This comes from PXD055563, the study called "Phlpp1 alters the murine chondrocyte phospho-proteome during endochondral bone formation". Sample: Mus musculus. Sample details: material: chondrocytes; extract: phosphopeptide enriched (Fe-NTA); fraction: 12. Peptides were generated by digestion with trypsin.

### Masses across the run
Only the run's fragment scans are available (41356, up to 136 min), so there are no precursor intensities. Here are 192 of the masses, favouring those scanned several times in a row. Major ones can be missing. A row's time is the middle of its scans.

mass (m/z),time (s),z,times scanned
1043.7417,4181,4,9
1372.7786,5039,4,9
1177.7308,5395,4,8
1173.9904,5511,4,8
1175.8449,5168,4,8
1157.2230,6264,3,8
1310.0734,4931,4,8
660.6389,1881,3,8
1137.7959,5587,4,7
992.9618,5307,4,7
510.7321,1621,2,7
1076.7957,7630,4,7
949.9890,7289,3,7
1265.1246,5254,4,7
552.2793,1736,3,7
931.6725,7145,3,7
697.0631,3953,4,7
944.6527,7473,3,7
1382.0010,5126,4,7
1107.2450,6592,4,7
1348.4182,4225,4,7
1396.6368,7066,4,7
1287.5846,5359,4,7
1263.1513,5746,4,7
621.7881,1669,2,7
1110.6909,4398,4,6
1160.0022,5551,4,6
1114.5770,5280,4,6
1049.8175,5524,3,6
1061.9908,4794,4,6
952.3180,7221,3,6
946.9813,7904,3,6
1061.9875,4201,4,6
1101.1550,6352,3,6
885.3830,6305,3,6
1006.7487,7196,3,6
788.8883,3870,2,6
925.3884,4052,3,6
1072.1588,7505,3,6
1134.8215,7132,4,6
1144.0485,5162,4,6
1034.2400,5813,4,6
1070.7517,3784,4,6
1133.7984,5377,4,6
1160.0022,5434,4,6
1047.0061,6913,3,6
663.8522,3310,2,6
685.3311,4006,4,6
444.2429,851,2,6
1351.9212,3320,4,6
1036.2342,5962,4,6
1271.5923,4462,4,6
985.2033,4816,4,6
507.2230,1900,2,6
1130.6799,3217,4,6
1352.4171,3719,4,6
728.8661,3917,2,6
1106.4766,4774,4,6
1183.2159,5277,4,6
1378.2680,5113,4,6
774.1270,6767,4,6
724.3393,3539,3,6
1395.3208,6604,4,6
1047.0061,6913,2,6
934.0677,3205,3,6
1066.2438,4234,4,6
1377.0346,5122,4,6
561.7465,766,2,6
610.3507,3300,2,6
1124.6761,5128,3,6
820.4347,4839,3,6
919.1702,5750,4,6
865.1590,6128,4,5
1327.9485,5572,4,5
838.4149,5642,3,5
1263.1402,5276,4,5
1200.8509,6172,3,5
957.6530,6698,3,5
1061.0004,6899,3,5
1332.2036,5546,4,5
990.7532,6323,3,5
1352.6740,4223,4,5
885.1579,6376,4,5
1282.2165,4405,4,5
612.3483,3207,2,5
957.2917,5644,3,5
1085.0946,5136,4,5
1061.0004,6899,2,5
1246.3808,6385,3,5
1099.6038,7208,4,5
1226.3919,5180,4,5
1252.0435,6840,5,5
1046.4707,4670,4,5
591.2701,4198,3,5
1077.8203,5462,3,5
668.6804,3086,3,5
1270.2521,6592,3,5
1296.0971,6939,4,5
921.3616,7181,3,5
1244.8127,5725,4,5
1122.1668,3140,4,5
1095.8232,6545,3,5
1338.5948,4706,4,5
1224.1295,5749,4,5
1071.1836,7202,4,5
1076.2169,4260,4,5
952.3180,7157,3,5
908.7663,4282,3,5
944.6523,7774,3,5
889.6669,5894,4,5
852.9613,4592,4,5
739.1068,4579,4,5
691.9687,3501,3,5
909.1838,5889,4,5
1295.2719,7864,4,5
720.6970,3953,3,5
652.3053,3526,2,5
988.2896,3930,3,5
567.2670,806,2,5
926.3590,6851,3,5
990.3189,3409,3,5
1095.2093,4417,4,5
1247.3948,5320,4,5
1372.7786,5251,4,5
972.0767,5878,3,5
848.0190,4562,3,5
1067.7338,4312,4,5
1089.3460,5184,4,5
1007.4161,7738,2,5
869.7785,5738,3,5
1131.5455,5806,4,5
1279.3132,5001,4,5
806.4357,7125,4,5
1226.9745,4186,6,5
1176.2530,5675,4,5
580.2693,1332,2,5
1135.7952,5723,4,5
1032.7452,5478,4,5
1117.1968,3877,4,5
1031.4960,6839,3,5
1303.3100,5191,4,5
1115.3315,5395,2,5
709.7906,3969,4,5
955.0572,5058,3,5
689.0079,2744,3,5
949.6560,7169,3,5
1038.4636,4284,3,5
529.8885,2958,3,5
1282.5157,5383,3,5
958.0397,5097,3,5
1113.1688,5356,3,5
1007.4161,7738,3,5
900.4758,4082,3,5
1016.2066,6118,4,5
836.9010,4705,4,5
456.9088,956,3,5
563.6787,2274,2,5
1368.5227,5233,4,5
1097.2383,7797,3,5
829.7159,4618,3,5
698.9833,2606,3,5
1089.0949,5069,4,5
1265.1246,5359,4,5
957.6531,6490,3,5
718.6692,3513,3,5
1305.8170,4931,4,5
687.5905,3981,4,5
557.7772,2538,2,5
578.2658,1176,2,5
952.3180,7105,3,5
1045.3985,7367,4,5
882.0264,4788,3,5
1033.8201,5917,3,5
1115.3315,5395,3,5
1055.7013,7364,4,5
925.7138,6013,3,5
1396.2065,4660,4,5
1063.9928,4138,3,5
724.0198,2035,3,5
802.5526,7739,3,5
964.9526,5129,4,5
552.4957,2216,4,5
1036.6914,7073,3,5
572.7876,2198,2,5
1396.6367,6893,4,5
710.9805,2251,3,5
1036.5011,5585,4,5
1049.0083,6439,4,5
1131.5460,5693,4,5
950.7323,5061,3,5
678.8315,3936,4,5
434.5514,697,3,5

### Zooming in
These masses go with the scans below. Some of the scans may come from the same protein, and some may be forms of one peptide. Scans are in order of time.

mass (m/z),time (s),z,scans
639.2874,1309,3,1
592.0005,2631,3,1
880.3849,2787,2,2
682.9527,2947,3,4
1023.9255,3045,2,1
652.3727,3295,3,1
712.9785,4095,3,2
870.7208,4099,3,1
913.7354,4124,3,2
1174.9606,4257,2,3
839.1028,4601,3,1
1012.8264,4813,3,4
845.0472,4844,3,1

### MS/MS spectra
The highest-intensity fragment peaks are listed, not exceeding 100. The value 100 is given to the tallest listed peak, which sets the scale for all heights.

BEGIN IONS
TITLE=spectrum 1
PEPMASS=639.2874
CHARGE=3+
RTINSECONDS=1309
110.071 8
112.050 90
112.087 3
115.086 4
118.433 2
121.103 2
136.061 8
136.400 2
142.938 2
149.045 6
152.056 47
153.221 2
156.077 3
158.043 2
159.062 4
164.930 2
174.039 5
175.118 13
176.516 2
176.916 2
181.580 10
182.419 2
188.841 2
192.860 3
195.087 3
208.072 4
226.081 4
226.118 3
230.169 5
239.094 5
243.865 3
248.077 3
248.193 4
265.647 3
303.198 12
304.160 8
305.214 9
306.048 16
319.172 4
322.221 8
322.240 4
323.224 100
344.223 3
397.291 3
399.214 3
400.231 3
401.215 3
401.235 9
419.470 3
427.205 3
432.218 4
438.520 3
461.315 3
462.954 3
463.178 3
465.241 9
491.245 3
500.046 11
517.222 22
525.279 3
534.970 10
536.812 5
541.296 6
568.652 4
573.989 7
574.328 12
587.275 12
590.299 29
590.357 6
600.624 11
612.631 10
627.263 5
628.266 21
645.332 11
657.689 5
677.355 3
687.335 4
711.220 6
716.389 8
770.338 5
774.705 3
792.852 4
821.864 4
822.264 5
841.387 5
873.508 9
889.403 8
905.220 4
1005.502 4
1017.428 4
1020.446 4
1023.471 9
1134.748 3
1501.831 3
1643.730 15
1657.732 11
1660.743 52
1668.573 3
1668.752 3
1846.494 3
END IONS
Peptide: [+304.2071]-RHESDEDSLGS[+79.9663]SGR (likely) or [+304.2071]-RHESDEDS[+79.9663]LGSSGR (long shot)
Fragment matches (best match): imm H (110.07) | imm R-NH3 (112.09) | y1 (175.12) | tag ion (305.21) | y3 (319.17) | b4-NH3 2+ (399.21) | b1 (461.32) | b5 2+ (465.24) | b7 2+ (587.28) | y7-H3PO4 (645.33) | b9 2+ (687.34) | y9-H3PO4 (889.40)

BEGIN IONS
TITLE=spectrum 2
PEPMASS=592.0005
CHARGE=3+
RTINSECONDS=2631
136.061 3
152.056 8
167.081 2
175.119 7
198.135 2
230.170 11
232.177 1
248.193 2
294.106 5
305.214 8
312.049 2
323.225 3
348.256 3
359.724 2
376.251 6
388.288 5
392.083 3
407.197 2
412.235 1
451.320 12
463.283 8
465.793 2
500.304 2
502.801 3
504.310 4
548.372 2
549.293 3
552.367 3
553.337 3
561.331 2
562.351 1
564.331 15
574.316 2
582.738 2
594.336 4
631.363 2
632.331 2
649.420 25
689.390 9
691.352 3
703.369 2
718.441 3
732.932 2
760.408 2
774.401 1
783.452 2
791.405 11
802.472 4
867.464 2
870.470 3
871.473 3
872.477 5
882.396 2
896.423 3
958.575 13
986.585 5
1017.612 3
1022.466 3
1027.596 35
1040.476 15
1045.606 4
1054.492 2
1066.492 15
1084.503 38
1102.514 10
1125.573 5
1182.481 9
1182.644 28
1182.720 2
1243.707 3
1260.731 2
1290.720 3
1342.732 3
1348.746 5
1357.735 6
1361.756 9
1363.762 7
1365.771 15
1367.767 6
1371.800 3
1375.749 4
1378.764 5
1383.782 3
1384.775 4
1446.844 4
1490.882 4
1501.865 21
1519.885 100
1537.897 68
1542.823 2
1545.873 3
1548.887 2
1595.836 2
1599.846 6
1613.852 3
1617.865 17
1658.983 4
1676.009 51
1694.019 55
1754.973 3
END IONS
Peptide: [+304.2071]-AQGQIRS[+79.9663]PTK[+304.2071] (near certain)
Fragment matches: tag ion (305.21) | a1 (348.26) | y4-H3PO4 2+ (359.72) | b1 (376.25) | y1 (451.32) | b2 (504.31) | y2 (552.37) | b3 (561.33) | y3 (649.42) | b4 (689.39) | y4-H3PO4 (718.44) | b5 (802.47) | b6 (958.58) | b7-H3PO4 (1027.60) | b7 (1125.57)

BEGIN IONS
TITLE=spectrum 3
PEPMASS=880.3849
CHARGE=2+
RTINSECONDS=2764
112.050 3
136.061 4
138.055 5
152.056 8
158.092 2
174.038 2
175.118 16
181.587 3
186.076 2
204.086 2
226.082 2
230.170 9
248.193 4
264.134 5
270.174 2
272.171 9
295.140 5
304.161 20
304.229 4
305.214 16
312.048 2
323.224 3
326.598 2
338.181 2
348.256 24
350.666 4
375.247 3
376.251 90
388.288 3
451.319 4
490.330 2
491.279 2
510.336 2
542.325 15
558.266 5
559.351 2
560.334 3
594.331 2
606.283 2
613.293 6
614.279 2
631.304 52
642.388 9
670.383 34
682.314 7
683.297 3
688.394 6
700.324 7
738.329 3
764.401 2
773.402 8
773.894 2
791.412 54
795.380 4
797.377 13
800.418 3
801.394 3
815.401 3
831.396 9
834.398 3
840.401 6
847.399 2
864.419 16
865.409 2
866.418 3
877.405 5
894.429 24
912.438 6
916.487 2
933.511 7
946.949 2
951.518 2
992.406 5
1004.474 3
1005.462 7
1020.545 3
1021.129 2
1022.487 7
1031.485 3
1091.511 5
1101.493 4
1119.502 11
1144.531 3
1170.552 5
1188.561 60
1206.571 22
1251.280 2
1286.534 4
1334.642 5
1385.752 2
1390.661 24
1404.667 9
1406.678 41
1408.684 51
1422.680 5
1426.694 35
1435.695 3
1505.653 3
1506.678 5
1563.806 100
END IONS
Peptide: [+304.2071]-APS[+79.9663]QPPS[+79.9663]PTEER (near certain)
Fragment matches: y1-NH3 (158.09) | y1 (175.12) | y2 (304.16) | tag ion (305.21) | a1 (348.26) | y6-H3PO4 2+ (350.67) | b1 (376.25) | b3-H3PO4 (542.33) | y5-H2O (613.29) | y5-NH3 (614.28) | y5 (631.30) | b4-H3PO4 (670.38) | y6-H3PO4 (700.32) | y7-H3PO4 (797.38) | precursor-H3PO4 2+ (831.40) | b5-H2O (847.40) | b5 (865.41) | y8-H3PO4 (894.43) | y8 (992.41) | y9-H3PO4 (1022.49) | b7-H3PO4 (1031.49) | y11-H3PO4 (1286.53)

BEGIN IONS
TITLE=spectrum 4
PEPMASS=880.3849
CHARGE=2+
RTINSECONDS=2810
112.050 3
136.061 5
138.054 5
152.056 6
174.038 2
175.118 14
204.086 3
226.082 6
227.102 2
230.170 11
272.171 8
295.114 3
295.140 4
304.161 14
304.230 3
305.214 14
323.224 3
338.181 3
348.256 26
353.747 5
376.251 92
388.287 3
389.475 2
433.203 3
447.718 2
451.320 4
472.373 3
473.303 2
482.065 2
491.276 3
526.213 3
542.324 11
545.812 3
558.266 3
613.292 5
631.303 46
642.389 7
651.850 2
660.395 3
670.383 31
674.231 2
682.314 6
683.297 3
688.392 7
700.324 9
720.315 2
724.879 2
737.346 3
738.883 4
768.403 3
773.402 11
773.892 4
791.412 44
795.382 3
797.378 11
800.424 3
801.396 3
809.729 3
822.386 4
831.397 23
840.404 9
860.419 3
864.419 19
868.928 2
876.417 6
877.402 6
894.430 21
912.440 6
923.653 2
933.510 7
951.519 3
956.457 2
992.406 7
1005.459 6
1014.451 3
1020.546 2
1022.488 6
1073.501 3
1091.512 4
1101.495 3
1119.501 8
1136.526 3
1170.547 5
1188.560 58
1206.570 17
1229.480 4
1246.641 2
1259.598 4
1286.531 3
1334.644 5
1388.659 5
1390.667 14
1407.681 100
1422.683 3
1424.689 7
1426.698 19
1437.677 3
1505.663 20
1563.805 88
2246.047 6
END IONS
The same precursor as scan 3. The peaks in common include that scan's b1, y1, y2, y5 and y8.
Peptide: [+304.2071]-APS[+79.9663]QPPS[+79.9663]PTEER (very likely)
Fragment matches: y1 (175.12) | y2 (304.16) | tag ion (305.21) | a1 (348.26) | b1 (376.25) | y3 (433.20) | y8-H3PO4 2+ (447.72) | b2 (473.30) | b3-H3PO4 (542.32) | y5-H2O (613.29) | y5 (631.30) | b4-H3PO4 (670.38) | y6-H3PO4 (700.32) | y7-H3PO4 (797.38) | precursor-H3PO4 2+ (831.40) | y8-H3PO4 (894.43) | y8 (992.41) | y9-H3PO4 (1022.49) | y11-H3PO4 (1286.53)

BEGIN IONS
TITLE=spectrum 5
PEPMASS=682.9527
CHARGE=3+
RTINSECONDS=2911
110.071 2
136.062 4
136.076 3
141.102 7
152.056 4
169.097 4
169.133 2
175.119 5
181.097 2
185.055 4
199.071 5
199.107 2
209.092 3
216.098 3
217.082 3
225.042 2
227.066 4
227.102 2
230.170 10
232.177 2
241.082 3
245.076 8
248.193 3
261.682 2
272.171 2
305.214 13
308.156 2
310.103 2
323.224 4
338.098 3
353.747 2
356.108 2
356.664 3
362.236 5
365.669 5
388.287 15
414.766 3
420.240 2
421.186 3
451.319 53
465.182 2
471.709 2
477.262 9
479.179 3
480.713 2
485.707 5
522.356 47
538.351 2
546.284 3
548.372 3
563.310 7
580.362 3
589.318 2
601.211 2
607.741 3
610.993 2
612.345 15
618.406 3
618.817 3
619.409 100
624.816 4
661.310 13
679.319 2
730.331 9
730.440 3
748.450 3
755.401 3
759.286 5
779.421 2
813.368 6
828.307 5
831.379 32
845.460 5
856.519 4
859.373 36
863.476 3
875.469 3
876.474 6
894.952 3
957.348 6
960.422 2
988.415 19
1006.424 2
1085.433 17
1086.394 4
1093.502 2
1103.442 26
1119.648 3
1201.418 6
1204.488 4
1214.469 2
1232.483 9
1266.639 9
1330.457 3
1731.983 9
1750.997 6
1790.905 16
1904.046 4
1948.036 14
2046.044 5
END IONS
Peptide: [+304.2071]-GDS[+79.9663]DS[+79.9663]EEDEPAK[+304.2071] (near certain)
Fragment matches: y2 2+ (261.68) | tag ion (305.21) | b1 (362.24) | y1 (451.32) | b2 (477.26) | y2 (522.36) | b3-H3PO4 (546.28) | y3 (619.41) | b4-H3PO4 (661.31) | y4-H2O (730.44) | y4 (748.45) | b4 (759.29) | b5-H3PO4 (828.31) | y5-H2O (845.46) | y5 (863.48) | b6-H3PO4 (957.35) | b7-H3PO4 (1086.39) | b8-H3PO4 (1201.42) | b9-H3PO4 (1330.46)

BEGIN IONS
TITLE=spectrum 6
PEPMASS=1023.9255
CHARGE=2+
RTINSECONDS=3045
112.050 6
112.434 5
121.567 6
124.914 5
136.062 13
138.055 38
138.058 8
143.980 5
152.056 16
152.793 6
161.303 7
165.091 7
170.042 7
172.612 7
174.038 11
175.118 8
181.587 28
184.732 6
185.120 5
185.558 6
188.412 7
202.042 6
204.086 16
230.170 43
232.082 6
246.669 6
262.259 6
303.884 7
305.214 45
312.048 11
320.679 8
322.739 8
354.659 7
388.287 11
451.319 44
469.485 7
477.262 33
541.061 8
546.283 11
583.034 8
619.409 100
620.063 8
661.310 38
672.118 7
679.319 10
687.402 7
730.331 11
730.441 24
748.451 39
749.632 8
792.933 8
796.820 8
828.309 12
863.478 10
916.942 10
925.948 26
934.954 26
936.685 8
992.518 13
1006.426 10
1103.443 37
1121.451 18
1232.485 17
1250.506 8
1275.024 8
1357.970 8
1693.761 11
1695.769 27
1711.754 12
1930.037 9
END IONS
Same neutral mass as scan 5, at another charge, but 2 min later. Shared peaks include scan 5's b2, y1, y3, y4 and y5.
Peptide: [+304.2071]-GDS[+79.9663]DS[+79.9663]EEDEPAK[+304.2071] (near certain)
Fragment matches: tag ion (305.21) | y1 (451.32) | b2 (477.26) | b3-H3PO4 (546.28) | y3 (619.41) | b4-H3PO4 (661.31) | y4-H2O (730.44) | y4 (748.45) | b5-H3PO4 (828.31) | y5 (863.48) | y6 (992.52)

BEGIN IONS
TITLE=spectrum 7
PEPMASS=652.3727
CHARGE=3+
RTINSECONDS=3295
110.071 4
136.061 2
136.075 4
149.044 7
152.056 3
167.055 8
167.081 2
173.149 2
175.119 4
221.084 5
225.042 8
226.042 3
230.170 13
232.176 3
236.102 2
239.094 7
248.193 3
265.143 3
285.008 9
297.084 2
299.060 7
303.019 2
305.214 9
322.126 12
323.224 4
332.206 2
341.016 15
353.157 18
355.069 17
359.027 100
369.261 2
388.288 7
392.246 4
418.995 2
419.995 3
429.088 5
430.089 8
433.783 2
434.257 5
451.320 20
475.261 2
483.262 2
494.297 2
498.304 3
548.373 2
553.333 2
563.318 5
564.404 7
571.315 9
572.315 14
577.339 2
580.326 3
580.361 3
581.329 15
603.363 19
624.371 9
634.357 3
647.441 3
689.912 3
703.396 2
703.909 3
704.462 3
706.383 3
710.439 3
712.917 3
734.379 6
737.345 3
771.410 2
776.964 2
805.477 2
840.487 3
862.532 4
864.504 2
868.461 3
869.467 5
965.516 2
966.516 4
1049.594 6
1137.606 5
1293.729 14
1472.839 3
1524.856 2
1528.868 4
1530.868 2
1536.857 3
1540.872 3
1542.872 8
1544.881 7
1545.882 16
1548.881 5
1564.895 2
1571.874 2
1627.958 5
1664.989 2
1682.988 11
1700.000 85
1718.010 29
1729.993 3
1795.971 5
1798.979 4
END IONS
Peptide: [+304.2071]-K[+304.2071]EEGTGT[+79.9663]LK[+304.2071] (very likely)
Fragment matches: tag ion (305.21) | b1 2+ (369.26) | b2 2+ (433.78) | y1 (451.32) | b3 2+ (498.30) | y2 (564.40) | b5 2+ (577.34) | y3-H3PO4 (647.44) | b8-H3PO4 2+ (703.91) | y4-H3PO4 (704.46) | y6-H3PO4 (862.53) | b7-H3PO4 (1293.73)

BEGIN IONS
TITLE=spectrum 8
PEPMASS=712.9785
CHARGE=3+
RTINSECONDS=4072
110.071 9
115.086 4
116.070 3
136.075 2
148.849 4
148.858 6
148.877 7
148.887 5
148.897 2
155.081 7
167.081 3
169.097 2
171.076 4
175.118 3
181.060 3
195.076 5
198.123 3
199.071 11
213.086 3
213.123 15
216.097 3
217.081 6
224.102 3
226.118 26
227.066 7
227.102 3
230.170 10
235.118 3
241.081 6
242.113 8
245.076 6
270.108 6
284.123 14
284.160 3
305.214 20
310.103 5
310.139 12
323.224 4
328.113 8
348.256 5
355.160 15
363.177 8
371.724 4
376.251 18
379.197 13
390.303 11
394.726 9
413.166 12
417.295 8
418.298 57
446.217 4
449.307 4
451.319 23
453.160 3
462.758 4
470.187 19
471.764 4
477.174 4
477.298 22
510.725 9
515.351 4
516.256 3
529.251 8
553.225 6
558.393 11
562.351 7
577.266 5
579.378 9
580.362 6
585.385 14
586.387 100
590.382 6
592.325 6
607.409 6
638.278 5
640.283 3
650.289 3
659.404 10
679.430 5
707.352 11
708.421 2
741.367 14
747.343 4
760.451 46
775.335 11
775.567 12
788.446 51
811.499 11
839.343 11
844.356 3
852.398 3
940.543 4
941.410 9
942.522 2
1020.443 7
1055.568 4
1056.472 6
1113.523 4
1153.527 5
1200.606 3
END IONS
Peptide: [+304.2071]-ATLS[+79.9663]EPGEEPQHPS[+79.9663]PP (near certain)
Fragment matches: imm H (110.07) | y1 (116.07) | y2 (213.12) | int EPG (284.12) | tag ion (305.21) | a1 (348.26) | int EPQ (355.16) | int PQH (363.18) | b1 (376.25) | y4-H3PO4 (379.20) | int EPGE (413.17) | a2 (449.31) | y4 (477.17) | b2 (477.30) | y5-H3PO4 (516.26) | y11-H3PO4 2+ (577.27) | b3 (590.38) | int PGEEPQ (638.28) | b4-H3PO4 (659.40) | y7-H3PO4 (741.37) | b5-H3PO4 (788.45) | y7 (839.34) | b7-H3PO4 (942.52) | y10-H3PO4 (1056.47) | y11-H3PO4 (1153.53) | b9-H3PO4 (1200.61)

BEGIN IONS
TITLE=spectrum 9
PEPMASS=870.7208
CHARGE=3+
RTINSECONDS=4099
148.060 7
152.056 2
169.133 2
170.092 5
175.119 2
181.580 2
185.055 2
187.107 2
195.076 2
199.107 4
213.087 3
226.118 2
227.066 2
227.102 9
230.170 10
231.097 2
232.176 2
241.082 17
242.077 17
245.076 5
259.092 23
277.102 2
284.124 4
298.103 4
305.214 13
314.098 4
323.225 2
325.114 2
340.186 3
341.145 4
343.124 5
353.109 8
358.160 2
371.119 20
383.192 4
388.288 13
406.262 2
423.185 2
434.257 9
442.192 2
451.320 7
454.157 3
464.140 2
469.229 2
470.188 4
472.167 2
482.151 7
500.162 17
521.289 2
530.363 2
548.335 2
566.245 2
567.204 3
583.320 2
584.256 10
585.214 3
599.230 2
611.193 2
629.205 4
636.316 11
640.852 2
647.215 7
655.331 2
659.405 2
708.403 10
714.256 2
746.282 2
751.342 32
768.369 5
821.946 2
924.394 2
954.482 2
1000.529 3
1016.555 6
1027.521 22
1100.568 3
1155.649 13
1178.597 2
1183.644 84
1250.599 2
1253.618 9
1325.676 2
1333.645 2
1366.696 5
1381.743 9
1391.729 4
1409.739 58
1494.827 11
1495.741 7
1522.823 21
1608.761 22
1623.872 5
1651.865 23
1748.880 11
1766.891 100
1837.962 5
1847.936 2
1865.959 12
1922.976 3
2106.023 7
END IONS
Peptide: [+304.2071]-ESDDK[+304.2071]PEIEDVGS[+79.9663]DEEE (near certain)
Fragment matches: y1 (148.06) | int PE-CO (199.11) | int ED-H2O (227.07) | int PE (227.10) | int ED (245.08) | y2-H2O (259.09) | y2 (277.10) | tag ion (305.21) | int PEI (340.19) | int IED (358.16) | a1 (406.26) | b1 (434.26) | int PEIE (469.23) | b2 (521.29) | int K[+304.2071]P (530.36) | int DK[+304.2071] (548.34) | b5-H2O 2+ (583.32) | int PEIED (584.26) | b3 (636.32) | b6 2+ (640.85) | y6-H3PO4 (647.22) | int K[+304.2071]PE (659.41) | y7-H3PO4 (746.28) | b4 (751.34) | a5 (1155.65) | b5 (1183.64) | a7 (1381.74) | b7-H2O (1391.73) | b7 (1409.74) | a8 (1494.83) | b8 (1522.82) | a9 (1623.87) | b9 (1651.87) | b10-H2O (1748.88) | b10 (1766.89) | a11 (1837.96) | b11-H2O (1847.94) | b11 (1865.96) | b12 (1922.98)

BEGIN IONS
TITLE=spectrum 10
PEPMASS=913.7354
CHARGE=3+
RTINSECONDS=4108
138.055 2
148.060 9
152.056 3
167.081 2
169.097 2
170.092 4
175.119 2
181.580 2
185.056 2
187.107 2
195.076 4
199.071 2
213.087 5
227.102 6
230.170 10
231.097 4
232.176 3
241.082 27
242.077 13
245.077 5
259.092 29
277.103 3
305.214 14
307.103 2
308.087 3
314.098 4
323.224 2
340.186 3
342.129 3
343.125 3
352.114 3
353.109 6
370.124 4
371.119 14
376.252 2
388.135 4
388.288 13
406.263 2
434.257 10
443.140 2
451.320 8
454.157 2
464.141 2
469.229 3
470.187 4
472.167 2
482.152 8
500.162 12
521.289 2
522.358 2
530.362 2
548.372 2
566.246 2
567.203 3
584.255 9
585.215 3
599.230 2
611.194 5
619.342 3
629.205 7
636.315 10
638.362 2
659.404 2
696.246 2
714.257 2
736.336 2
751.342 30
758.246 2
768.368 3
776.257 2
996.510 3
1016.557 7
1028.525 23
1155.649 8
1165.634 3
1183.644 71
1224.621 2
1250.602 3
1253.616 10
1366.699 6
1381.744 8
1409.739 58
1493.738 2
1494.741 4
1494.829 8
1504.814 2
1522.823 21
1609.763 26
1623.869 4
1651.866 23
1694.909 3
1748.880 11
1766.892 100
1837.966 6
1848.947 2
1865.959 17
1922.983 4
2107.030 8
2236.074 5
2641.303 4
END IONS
Against scan 9, this peptide measures about 129.04 Da heavier. The peaks in common include scan 9's b7, b8, b9, b10, b11, b12, y1 and y2.
Peptide: [+304.2071]-ESDDK[+304.2071]PEIEDVGS[+79.9663]DEEEE (near certain)
Fragment matches: y1 (148.06) | int PE (227.10) | int ED (245.08) | y2-H2O (259.09) | y2 (277.10) | tag ion (305.21) | int PEI (340.19) | y3-H2O (388.14) | a1 (406.26) | b1 (434.26) | int PEIE (469.23) | b2 (521.29) | int K[+304.2071]P (530.36) | int PEIED (584.26) | b3 (636.32) | int K[+304.2071]PE (659.40) | b4 (751.34) | y7-H3PO4 (776.26) | b13-H3PO4 2+ (996.51) | a5 (1155.65) | b5-H2O (1165.63) | b5 (1183.64) | a7 (1381.74) | b7 (1409.74) | a8 (1494.83) | b8-H2O (1504.81) | b8 (1522.82) | a9 (1623.87) | b9 (1651.87) | b10-H2O (1748.88) | b10 (1766.89) | a11 (1837.97) | b11-NH3 (1848.95) | b11 (1865.96) | b12 (1922.98) | b14-H3PO4 (2107.03) | b15-H3PO4 (2236.07)

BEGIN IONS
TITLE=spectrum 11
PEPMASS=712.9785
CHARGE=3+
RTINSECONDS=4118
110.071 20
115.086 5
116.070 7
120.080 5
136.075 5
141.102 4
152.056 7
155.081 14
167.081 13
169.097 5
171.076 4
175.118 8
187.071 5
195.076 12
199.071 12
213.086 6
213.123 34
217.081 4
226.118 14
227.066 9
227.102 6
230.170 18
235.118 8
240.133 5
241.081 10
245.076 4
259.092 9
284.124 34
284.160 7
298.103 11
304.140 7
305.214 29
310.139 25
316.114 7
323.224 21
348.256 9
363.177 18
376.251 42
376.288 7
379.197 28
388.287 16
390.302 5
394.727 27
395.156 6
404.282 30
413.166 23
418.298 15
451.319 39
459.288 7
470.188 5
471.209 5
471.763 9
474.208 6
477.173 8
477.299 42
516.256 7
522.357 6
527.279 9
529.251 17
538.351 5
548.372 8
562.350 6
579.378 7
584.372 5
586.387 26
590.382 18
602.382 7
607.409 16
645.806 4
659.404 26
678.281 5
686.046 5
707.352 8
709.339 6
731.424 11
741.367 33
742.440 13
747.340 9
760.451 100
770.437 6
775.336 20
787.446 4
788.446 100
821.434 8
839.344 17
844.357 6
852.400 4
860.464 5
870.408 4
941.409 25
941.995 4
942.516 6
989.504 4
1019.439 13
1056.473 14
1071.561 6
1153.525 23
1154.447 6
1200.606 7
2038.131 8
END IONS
Same precursor as scan 8. Shared peaks include that scan's b1, b2, b3, y1, y2, y4 and y7.
Peptide: [+304.2071]-ATLS[+79.9663]EPGEEPQHPS[+79.9663]PP (near certain)
Fragment matches: imm H (110.07) | y1 (116.07) | y2 (213.12) | int EPG (284.12) | int GEE-H2O (298.10) | tag ion (305.21) | int GEE (316.11) | a1 (348.26) | int PQH (363.18) | b1 (376.25) | y4-H3PO4 (379.20) | int EPGE (413.17) | b2-H2O (459.29) | y4 (477.17) | b2 (477.30) | y5-H3PO4 (516.26) | b3 (590.38) | b4-H3PO4 (659.40) | y7-H3PO4 (741.37) | b5-H3PO4 (788.45) | y7 (839.34) | y8-H3PO4 (870.41) | b7-H3PO4 (942.52) | y10-H3PO4 (1056.47) | b8-H3PO4 (1071.56) | y11-H3PO4 (1153.53) | y10 (1154.45) | b9-H3PO4 (1200.61)

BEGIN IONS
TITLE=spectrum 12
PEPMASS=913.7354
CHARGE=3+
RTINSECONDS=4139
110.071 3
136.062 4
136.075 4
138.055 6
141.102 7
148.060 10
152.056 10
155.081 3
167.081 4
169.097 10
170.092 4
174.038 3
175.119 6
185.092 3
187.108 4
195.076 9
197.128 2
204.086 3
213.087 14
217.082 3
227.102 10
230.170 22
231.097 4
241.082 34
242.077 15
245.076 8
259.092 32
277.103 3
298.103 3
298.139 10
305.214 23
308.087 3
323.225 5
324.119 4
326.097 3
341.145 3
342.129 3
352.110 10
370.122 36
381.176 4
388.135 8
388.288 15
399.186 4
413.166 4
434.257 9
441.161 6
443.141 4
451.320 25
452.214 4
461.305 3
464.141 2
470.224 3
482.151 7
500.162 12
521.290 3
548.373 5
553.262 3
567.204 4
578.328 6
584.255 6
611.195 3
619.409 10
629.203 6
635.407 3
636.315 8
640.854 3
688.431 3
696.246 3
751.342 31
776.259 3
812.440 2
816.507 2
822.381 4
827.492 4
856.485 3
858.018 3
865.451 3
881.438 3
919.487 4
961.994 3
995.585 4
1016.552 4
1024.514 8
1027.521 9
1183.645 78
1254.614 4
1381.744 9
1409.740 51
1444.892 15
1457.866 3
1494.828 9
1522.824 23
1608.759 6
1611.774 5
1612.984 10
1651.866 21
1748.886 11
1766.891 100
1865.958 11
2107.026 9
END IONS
The same precursor as scan 10. Shared peaks include that scan's b5, b7, b8, b9, b10, b11, y1 and y2.
Peptide: [+304.2071]-ESDDK[+304.2071]PEIEDVGS[+79.9663]DEEEE (near certain)
Fragment matches: y1 (148.06) | int ED-CO (217.08) | int PE (227.10) | int ED (245.08) | y2-H2O (259.09) | y2 (277.10) | tag ion (305.21) | y3-H2O (388.14) | b1 (434.26) | b2 (521.29) | int PEIED (584.26) | b3 (636.32) | b6 2+ (640.85) | b4 (751.34) | y7-H3PO4 (776.26) | b12 2+ (961.99) | b5 (1183.65) | a7 (1381.74) | b7 (1409.74) | a8 (1494.83) | b8 (1522.82) | b9 (1651.87) | b10-H2O (1748.89) | b10 (1766.89) | b11 (1865.96) | b14-H3PO4 (2107.03)

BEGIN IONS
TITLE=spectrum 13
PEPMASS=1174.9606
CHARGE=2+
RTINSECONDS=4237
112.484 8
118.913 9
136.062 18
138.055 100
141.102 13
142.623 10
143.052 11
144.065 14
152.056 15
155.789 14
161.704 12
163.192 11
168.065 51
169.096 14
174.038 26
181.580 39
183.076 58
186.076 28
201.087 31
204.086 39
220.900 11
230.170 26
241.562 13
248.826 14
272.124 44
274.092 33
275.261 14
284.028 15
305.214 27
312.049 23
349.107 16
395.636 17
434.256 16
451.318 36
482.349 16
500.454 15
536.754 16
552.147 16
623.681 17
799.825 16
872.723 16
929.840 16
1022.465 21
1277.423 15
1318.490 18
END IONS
Peptide: unidentified

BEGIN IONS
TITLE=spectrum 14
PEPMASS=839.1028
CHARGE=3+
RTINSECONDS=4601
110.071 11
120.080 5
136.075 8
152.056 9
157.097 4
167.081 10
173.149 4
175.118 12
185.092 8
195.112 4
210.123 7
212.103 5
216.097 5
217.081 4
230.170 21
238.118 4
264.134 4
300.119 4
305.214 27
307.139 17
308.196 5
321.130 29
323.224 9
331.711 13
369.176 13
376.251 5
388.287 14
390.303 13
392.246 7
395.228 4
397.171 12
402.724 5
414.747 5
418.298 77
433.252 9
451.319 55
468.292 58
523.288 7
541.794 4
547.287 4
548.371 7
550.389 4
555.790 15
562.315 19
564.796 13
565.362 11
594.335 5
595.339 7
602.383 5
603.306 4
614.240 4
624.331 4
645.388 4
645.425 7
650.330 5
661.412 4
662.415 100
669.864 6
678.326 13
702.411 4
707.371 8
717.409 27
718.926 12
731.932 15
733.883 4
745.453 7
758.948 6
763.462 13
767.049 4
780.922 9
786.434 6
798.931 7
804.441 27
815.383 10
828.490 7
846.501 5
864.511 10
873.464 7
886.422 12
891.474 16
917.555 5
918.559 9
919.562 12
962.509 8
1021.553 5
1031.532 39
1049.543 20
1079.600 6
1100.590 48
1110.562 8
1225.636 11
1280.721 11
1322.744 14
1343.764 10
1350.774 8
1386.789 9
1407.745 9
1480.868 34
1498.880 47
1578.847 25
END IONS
Peptide: [+304.2071]-LPSDSSAS[+79.9663]PPLSQTTPNK[+304.2071] (near certain)
Fragment matches: int PSD (300.12) | tag ion (305.21) | int PPL (308.20) | y3 2+ (331.71) | a1 (390.30) | int PPLS (395.23) | b1 (418.30) | y1 (451.32) | int PPLSQ (523.29) | y2 (565.36) | b3 (602.38) | int PPLSQT (624.33) | y3-NH3 (645.39) | y3 (662.42) | b4 (717.41) | y4-H2O (745.45) | y4 (763.46) | b5-H2O (786.43) | b5 (804.44) | y5-H2O (846.50) | y5 (864.51) | b6-H2O (873.46) | b6 (891.47) | b7 (962.51) | b8-H3PO4 (1031.53) | y7 (1079.60) | b10-H3PO4 (1225.64) | y10 (1386.79)

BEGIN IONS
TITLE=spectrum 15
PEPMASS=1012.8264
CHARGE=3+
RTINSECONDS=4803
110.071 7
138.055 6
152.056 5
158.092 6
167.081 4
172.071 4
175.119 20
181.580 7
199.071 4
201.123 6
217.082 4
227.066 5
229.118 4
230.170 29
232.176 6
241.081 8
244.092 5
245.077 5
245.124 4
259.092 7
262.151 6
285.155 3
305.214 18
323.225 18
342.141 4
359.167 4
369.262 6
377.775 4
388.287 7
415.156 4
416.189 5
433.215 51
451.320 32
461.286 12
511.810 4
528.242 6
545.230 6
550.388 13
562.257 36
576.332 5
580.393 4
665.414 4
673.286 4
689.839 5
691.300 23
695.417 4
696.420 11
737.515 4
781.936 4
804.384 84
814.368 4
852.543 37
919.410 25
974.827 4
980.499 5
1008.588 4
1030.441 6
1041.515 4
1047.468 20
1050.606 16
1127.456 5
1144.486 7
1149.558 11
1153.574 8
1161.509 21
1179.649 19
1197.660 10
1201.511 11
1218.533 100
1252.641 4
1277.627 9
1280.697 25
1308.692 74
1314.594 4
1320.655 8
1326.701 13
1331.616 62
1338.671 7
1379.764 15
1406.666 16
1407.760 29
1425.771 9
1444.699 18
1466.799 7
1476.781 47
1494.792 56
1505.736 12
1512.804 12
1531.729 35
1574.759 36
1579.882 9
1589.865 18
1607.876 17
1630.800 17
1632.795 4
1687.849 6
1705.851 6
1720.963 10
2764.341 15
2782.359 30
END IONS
Peptide: [+304.2071]-K[+304.2071]DS[+79.9663]EEEVSLLGNQDIEEGNSR (near certain)
Fragment matches: y1-NH3 (158.09) | int GN (172.07) | y1 (175.12) | int SL (201.12) | int EV (229.12) | int EE-H2O (241.08) | int QD (244.09) | y2-NH3 (245.12) | int EE (259.09) | y2 (262.15) | int LGN (285.16) | tag ion (305.21) | y3-NH3 (359.17) | b1 2+ (369.26) | int GNQD (415.16) | y4-NH3 (416.19) | y4 (433.22) | b3-H3PO4 2+ (461.29) | y5-NH3 (545.23) | y5 (562.26) | y6-H2O (673.29) | y6 (691.30) | b1 (737.52) | y7 (804.38) | b2 (852.54) | y8 (919.41) | y9-NH3 (1030.44) | y9 (1047.47) | b4-H3PO4 (1050.61) | y10-NH3 (1144.49) | y10 (1161.51) | b5-H3PO4 (1179.65) | y11-NH3 (1201.51) | y11 (1218.53) | b5 (1277.63) | b6-H3PO4 (1308.69) | y12-NH3 (1314.59) | y12 (1331.62) | b6 (1406.67) | b7-H3PO4 (1407.76) | y13 (1444.70) | b8-H3PO4 (1494.79) | b7 (1505.74) | y14 (1531.73) | b8-H2O (1574.76) | b9-H3PO4 (1607.88) | y15 (1630.80) | b9-H2O (1687.85) | b9 (1705.85) | b10-H3PO4 (1720.96)

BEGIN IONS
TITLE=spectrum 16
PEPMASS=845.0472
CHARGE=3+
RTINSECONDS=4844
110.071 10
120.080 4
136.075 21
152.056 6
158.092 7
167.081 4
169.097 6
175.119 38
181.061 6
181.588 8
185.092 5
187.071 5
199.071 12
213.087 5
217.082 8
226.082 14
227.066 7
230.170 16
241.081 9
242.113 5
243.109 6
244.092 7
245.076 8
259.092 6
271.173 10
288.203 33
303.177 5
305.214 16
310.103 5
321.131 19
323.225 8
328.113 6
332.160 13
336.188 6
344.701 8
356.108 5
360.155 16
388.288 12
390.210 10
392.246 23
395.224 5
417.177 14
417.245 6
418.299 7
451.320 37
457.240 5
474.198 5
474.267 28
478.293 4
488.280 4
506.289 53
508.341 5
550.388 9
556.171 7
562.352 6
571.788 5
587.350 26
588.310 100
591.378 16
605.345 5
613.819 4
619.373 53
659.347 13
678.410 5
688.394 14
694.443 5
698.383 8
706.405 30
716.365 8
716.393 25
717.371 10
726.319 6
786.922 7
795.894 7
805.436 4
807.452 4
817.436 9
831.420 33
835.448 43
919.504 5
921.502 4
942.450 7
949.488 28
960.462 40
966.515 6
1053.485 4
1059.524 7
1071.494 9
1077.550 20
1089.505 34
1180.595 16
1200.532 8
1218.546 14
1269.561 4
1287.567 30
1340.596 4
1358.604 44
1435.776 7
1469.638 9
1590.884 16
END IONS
Peptide: [+304.2071]-SNLSENQAS[+79.9663]EEEDELGELR (near certain)
Fragment matches: y1-NH3 (158.09) | y1 (175.12) | int GE (187.07) | int SE-H2O (199.07) | int SE (217.08) | int EN-H2O (226.08) | int ED-H2O (227.07) | int EE-H2O (241.08) | int NQ (243.11) | int EN (244.09) | int ED (245.08) | int EE (259.09) | y2-NH3 (271.17) | y2 (288.20) | tag ion (305.21) | b1 (392.25) | y3 (417.25) | y4-NH3 (457.24) | y4 (474.27) | a2 (478.29) | b2-H2O (488.28) | b2 (506.29) | y5 (587.35) | a3 (591.38) | b3 (619.37) | a4 (678.41) | b4-H2O (688.39) | y6-H2O (698.38) | b4 (706.41) | y6 (716.39) | a5 (807.45) | b5-H2O (817.44) | y7 (831.42) | b5 (835.45) | y8-H2O (942.45) | b6 (949.49) | y8 (960.46) | y9-H2O (1071.49) | b7 (1077.55) | y9 (1089.51) | y10-H2O (1200.53) | y10 (1218.55) | y11-H3PO4 (1287.57) | y12-H3PO4 (1358.60)

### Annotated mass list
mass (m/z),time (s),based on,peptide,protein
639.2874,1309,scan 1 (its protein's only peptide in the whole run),[+304.2071]-RHESDEDSLGS[+79.9663]SGR (site uncertain),Eef2k (rests on one peptide)
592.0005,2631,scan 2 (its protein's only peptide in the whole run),[+304.2071]-AQGQIRS[+79.9663]PTK[+304.2071],Cap2 (rests on one peptide)
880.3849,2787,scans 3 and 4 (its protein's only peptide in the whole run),[+304.2071]-APS[+79.9663]QPPS[+79.9663]PTEER,Gemin5 (rests on one peptide)
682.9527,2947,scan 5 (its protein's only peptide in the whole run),[+304.2071]-GDS[+79.9663]DS[+79.9663]EEDEPAK[+304.2071],Prcc (rests on one peptide)
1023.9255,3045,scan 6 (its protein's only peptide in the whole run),[+304.2071]-GDS[+79.9663]DS[+79.9663]EEDEPAK[+304.2071],Prcc (rests on one peptide)
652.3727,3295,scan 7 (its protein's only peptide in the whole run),[+304.2071]-K[+304.2071]EEGTGT[+79.9663]LK[+304.2071],Tln2 (rests on one peptide)
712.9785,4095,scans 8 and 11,[+304.2071]-ATLS[+79.9663]EPGEEPQHPS[+79.9663]PP,Ppp1r1b
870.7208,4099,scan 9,[+304.2071]-ESDDK[+304.2071]PEIEDVGS[+79.9663]DEEE,Hsp90aa1
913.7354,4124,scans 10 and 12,[+304.2071]-ESDDK[+304.2071]PEIEDVGS[+79.9663]DEEEE,Hsp90aa1
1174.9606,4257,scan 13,unlabelled,-
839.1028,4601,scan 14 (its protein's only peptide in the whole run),[+304.2071]-LPSDSSAS[+79.9663]PPLSQTTPNK[+304.2071],Eya3 (rests on one peptide)
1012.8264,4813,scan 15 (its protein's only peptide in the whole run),[+304.2071]-K[+304.2071]DS[+79.9663]EEEVSLLGNQDIEEGNSR,Atp6v0a2 (rests on one peptide)
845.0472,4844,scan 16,[+304.2071]-SNLSENQAS[+79.9663]EEEDELGELR,Ppp1r1b

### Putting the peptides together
- Scans 8, 11 and 16: 2 peptides of Protein phosphatase 1 regulatory subunit 1B (Ppp1r1b, Q60829). These scans cover residues 89-107 and 179-194 of its 194 residues.
- Scans 9, 10 and 12: 2 peptides of Heat shock protein HSP 90-alpha (Hsp90aa1, P07901). These scans cover residues 251-268 of its 733 residues.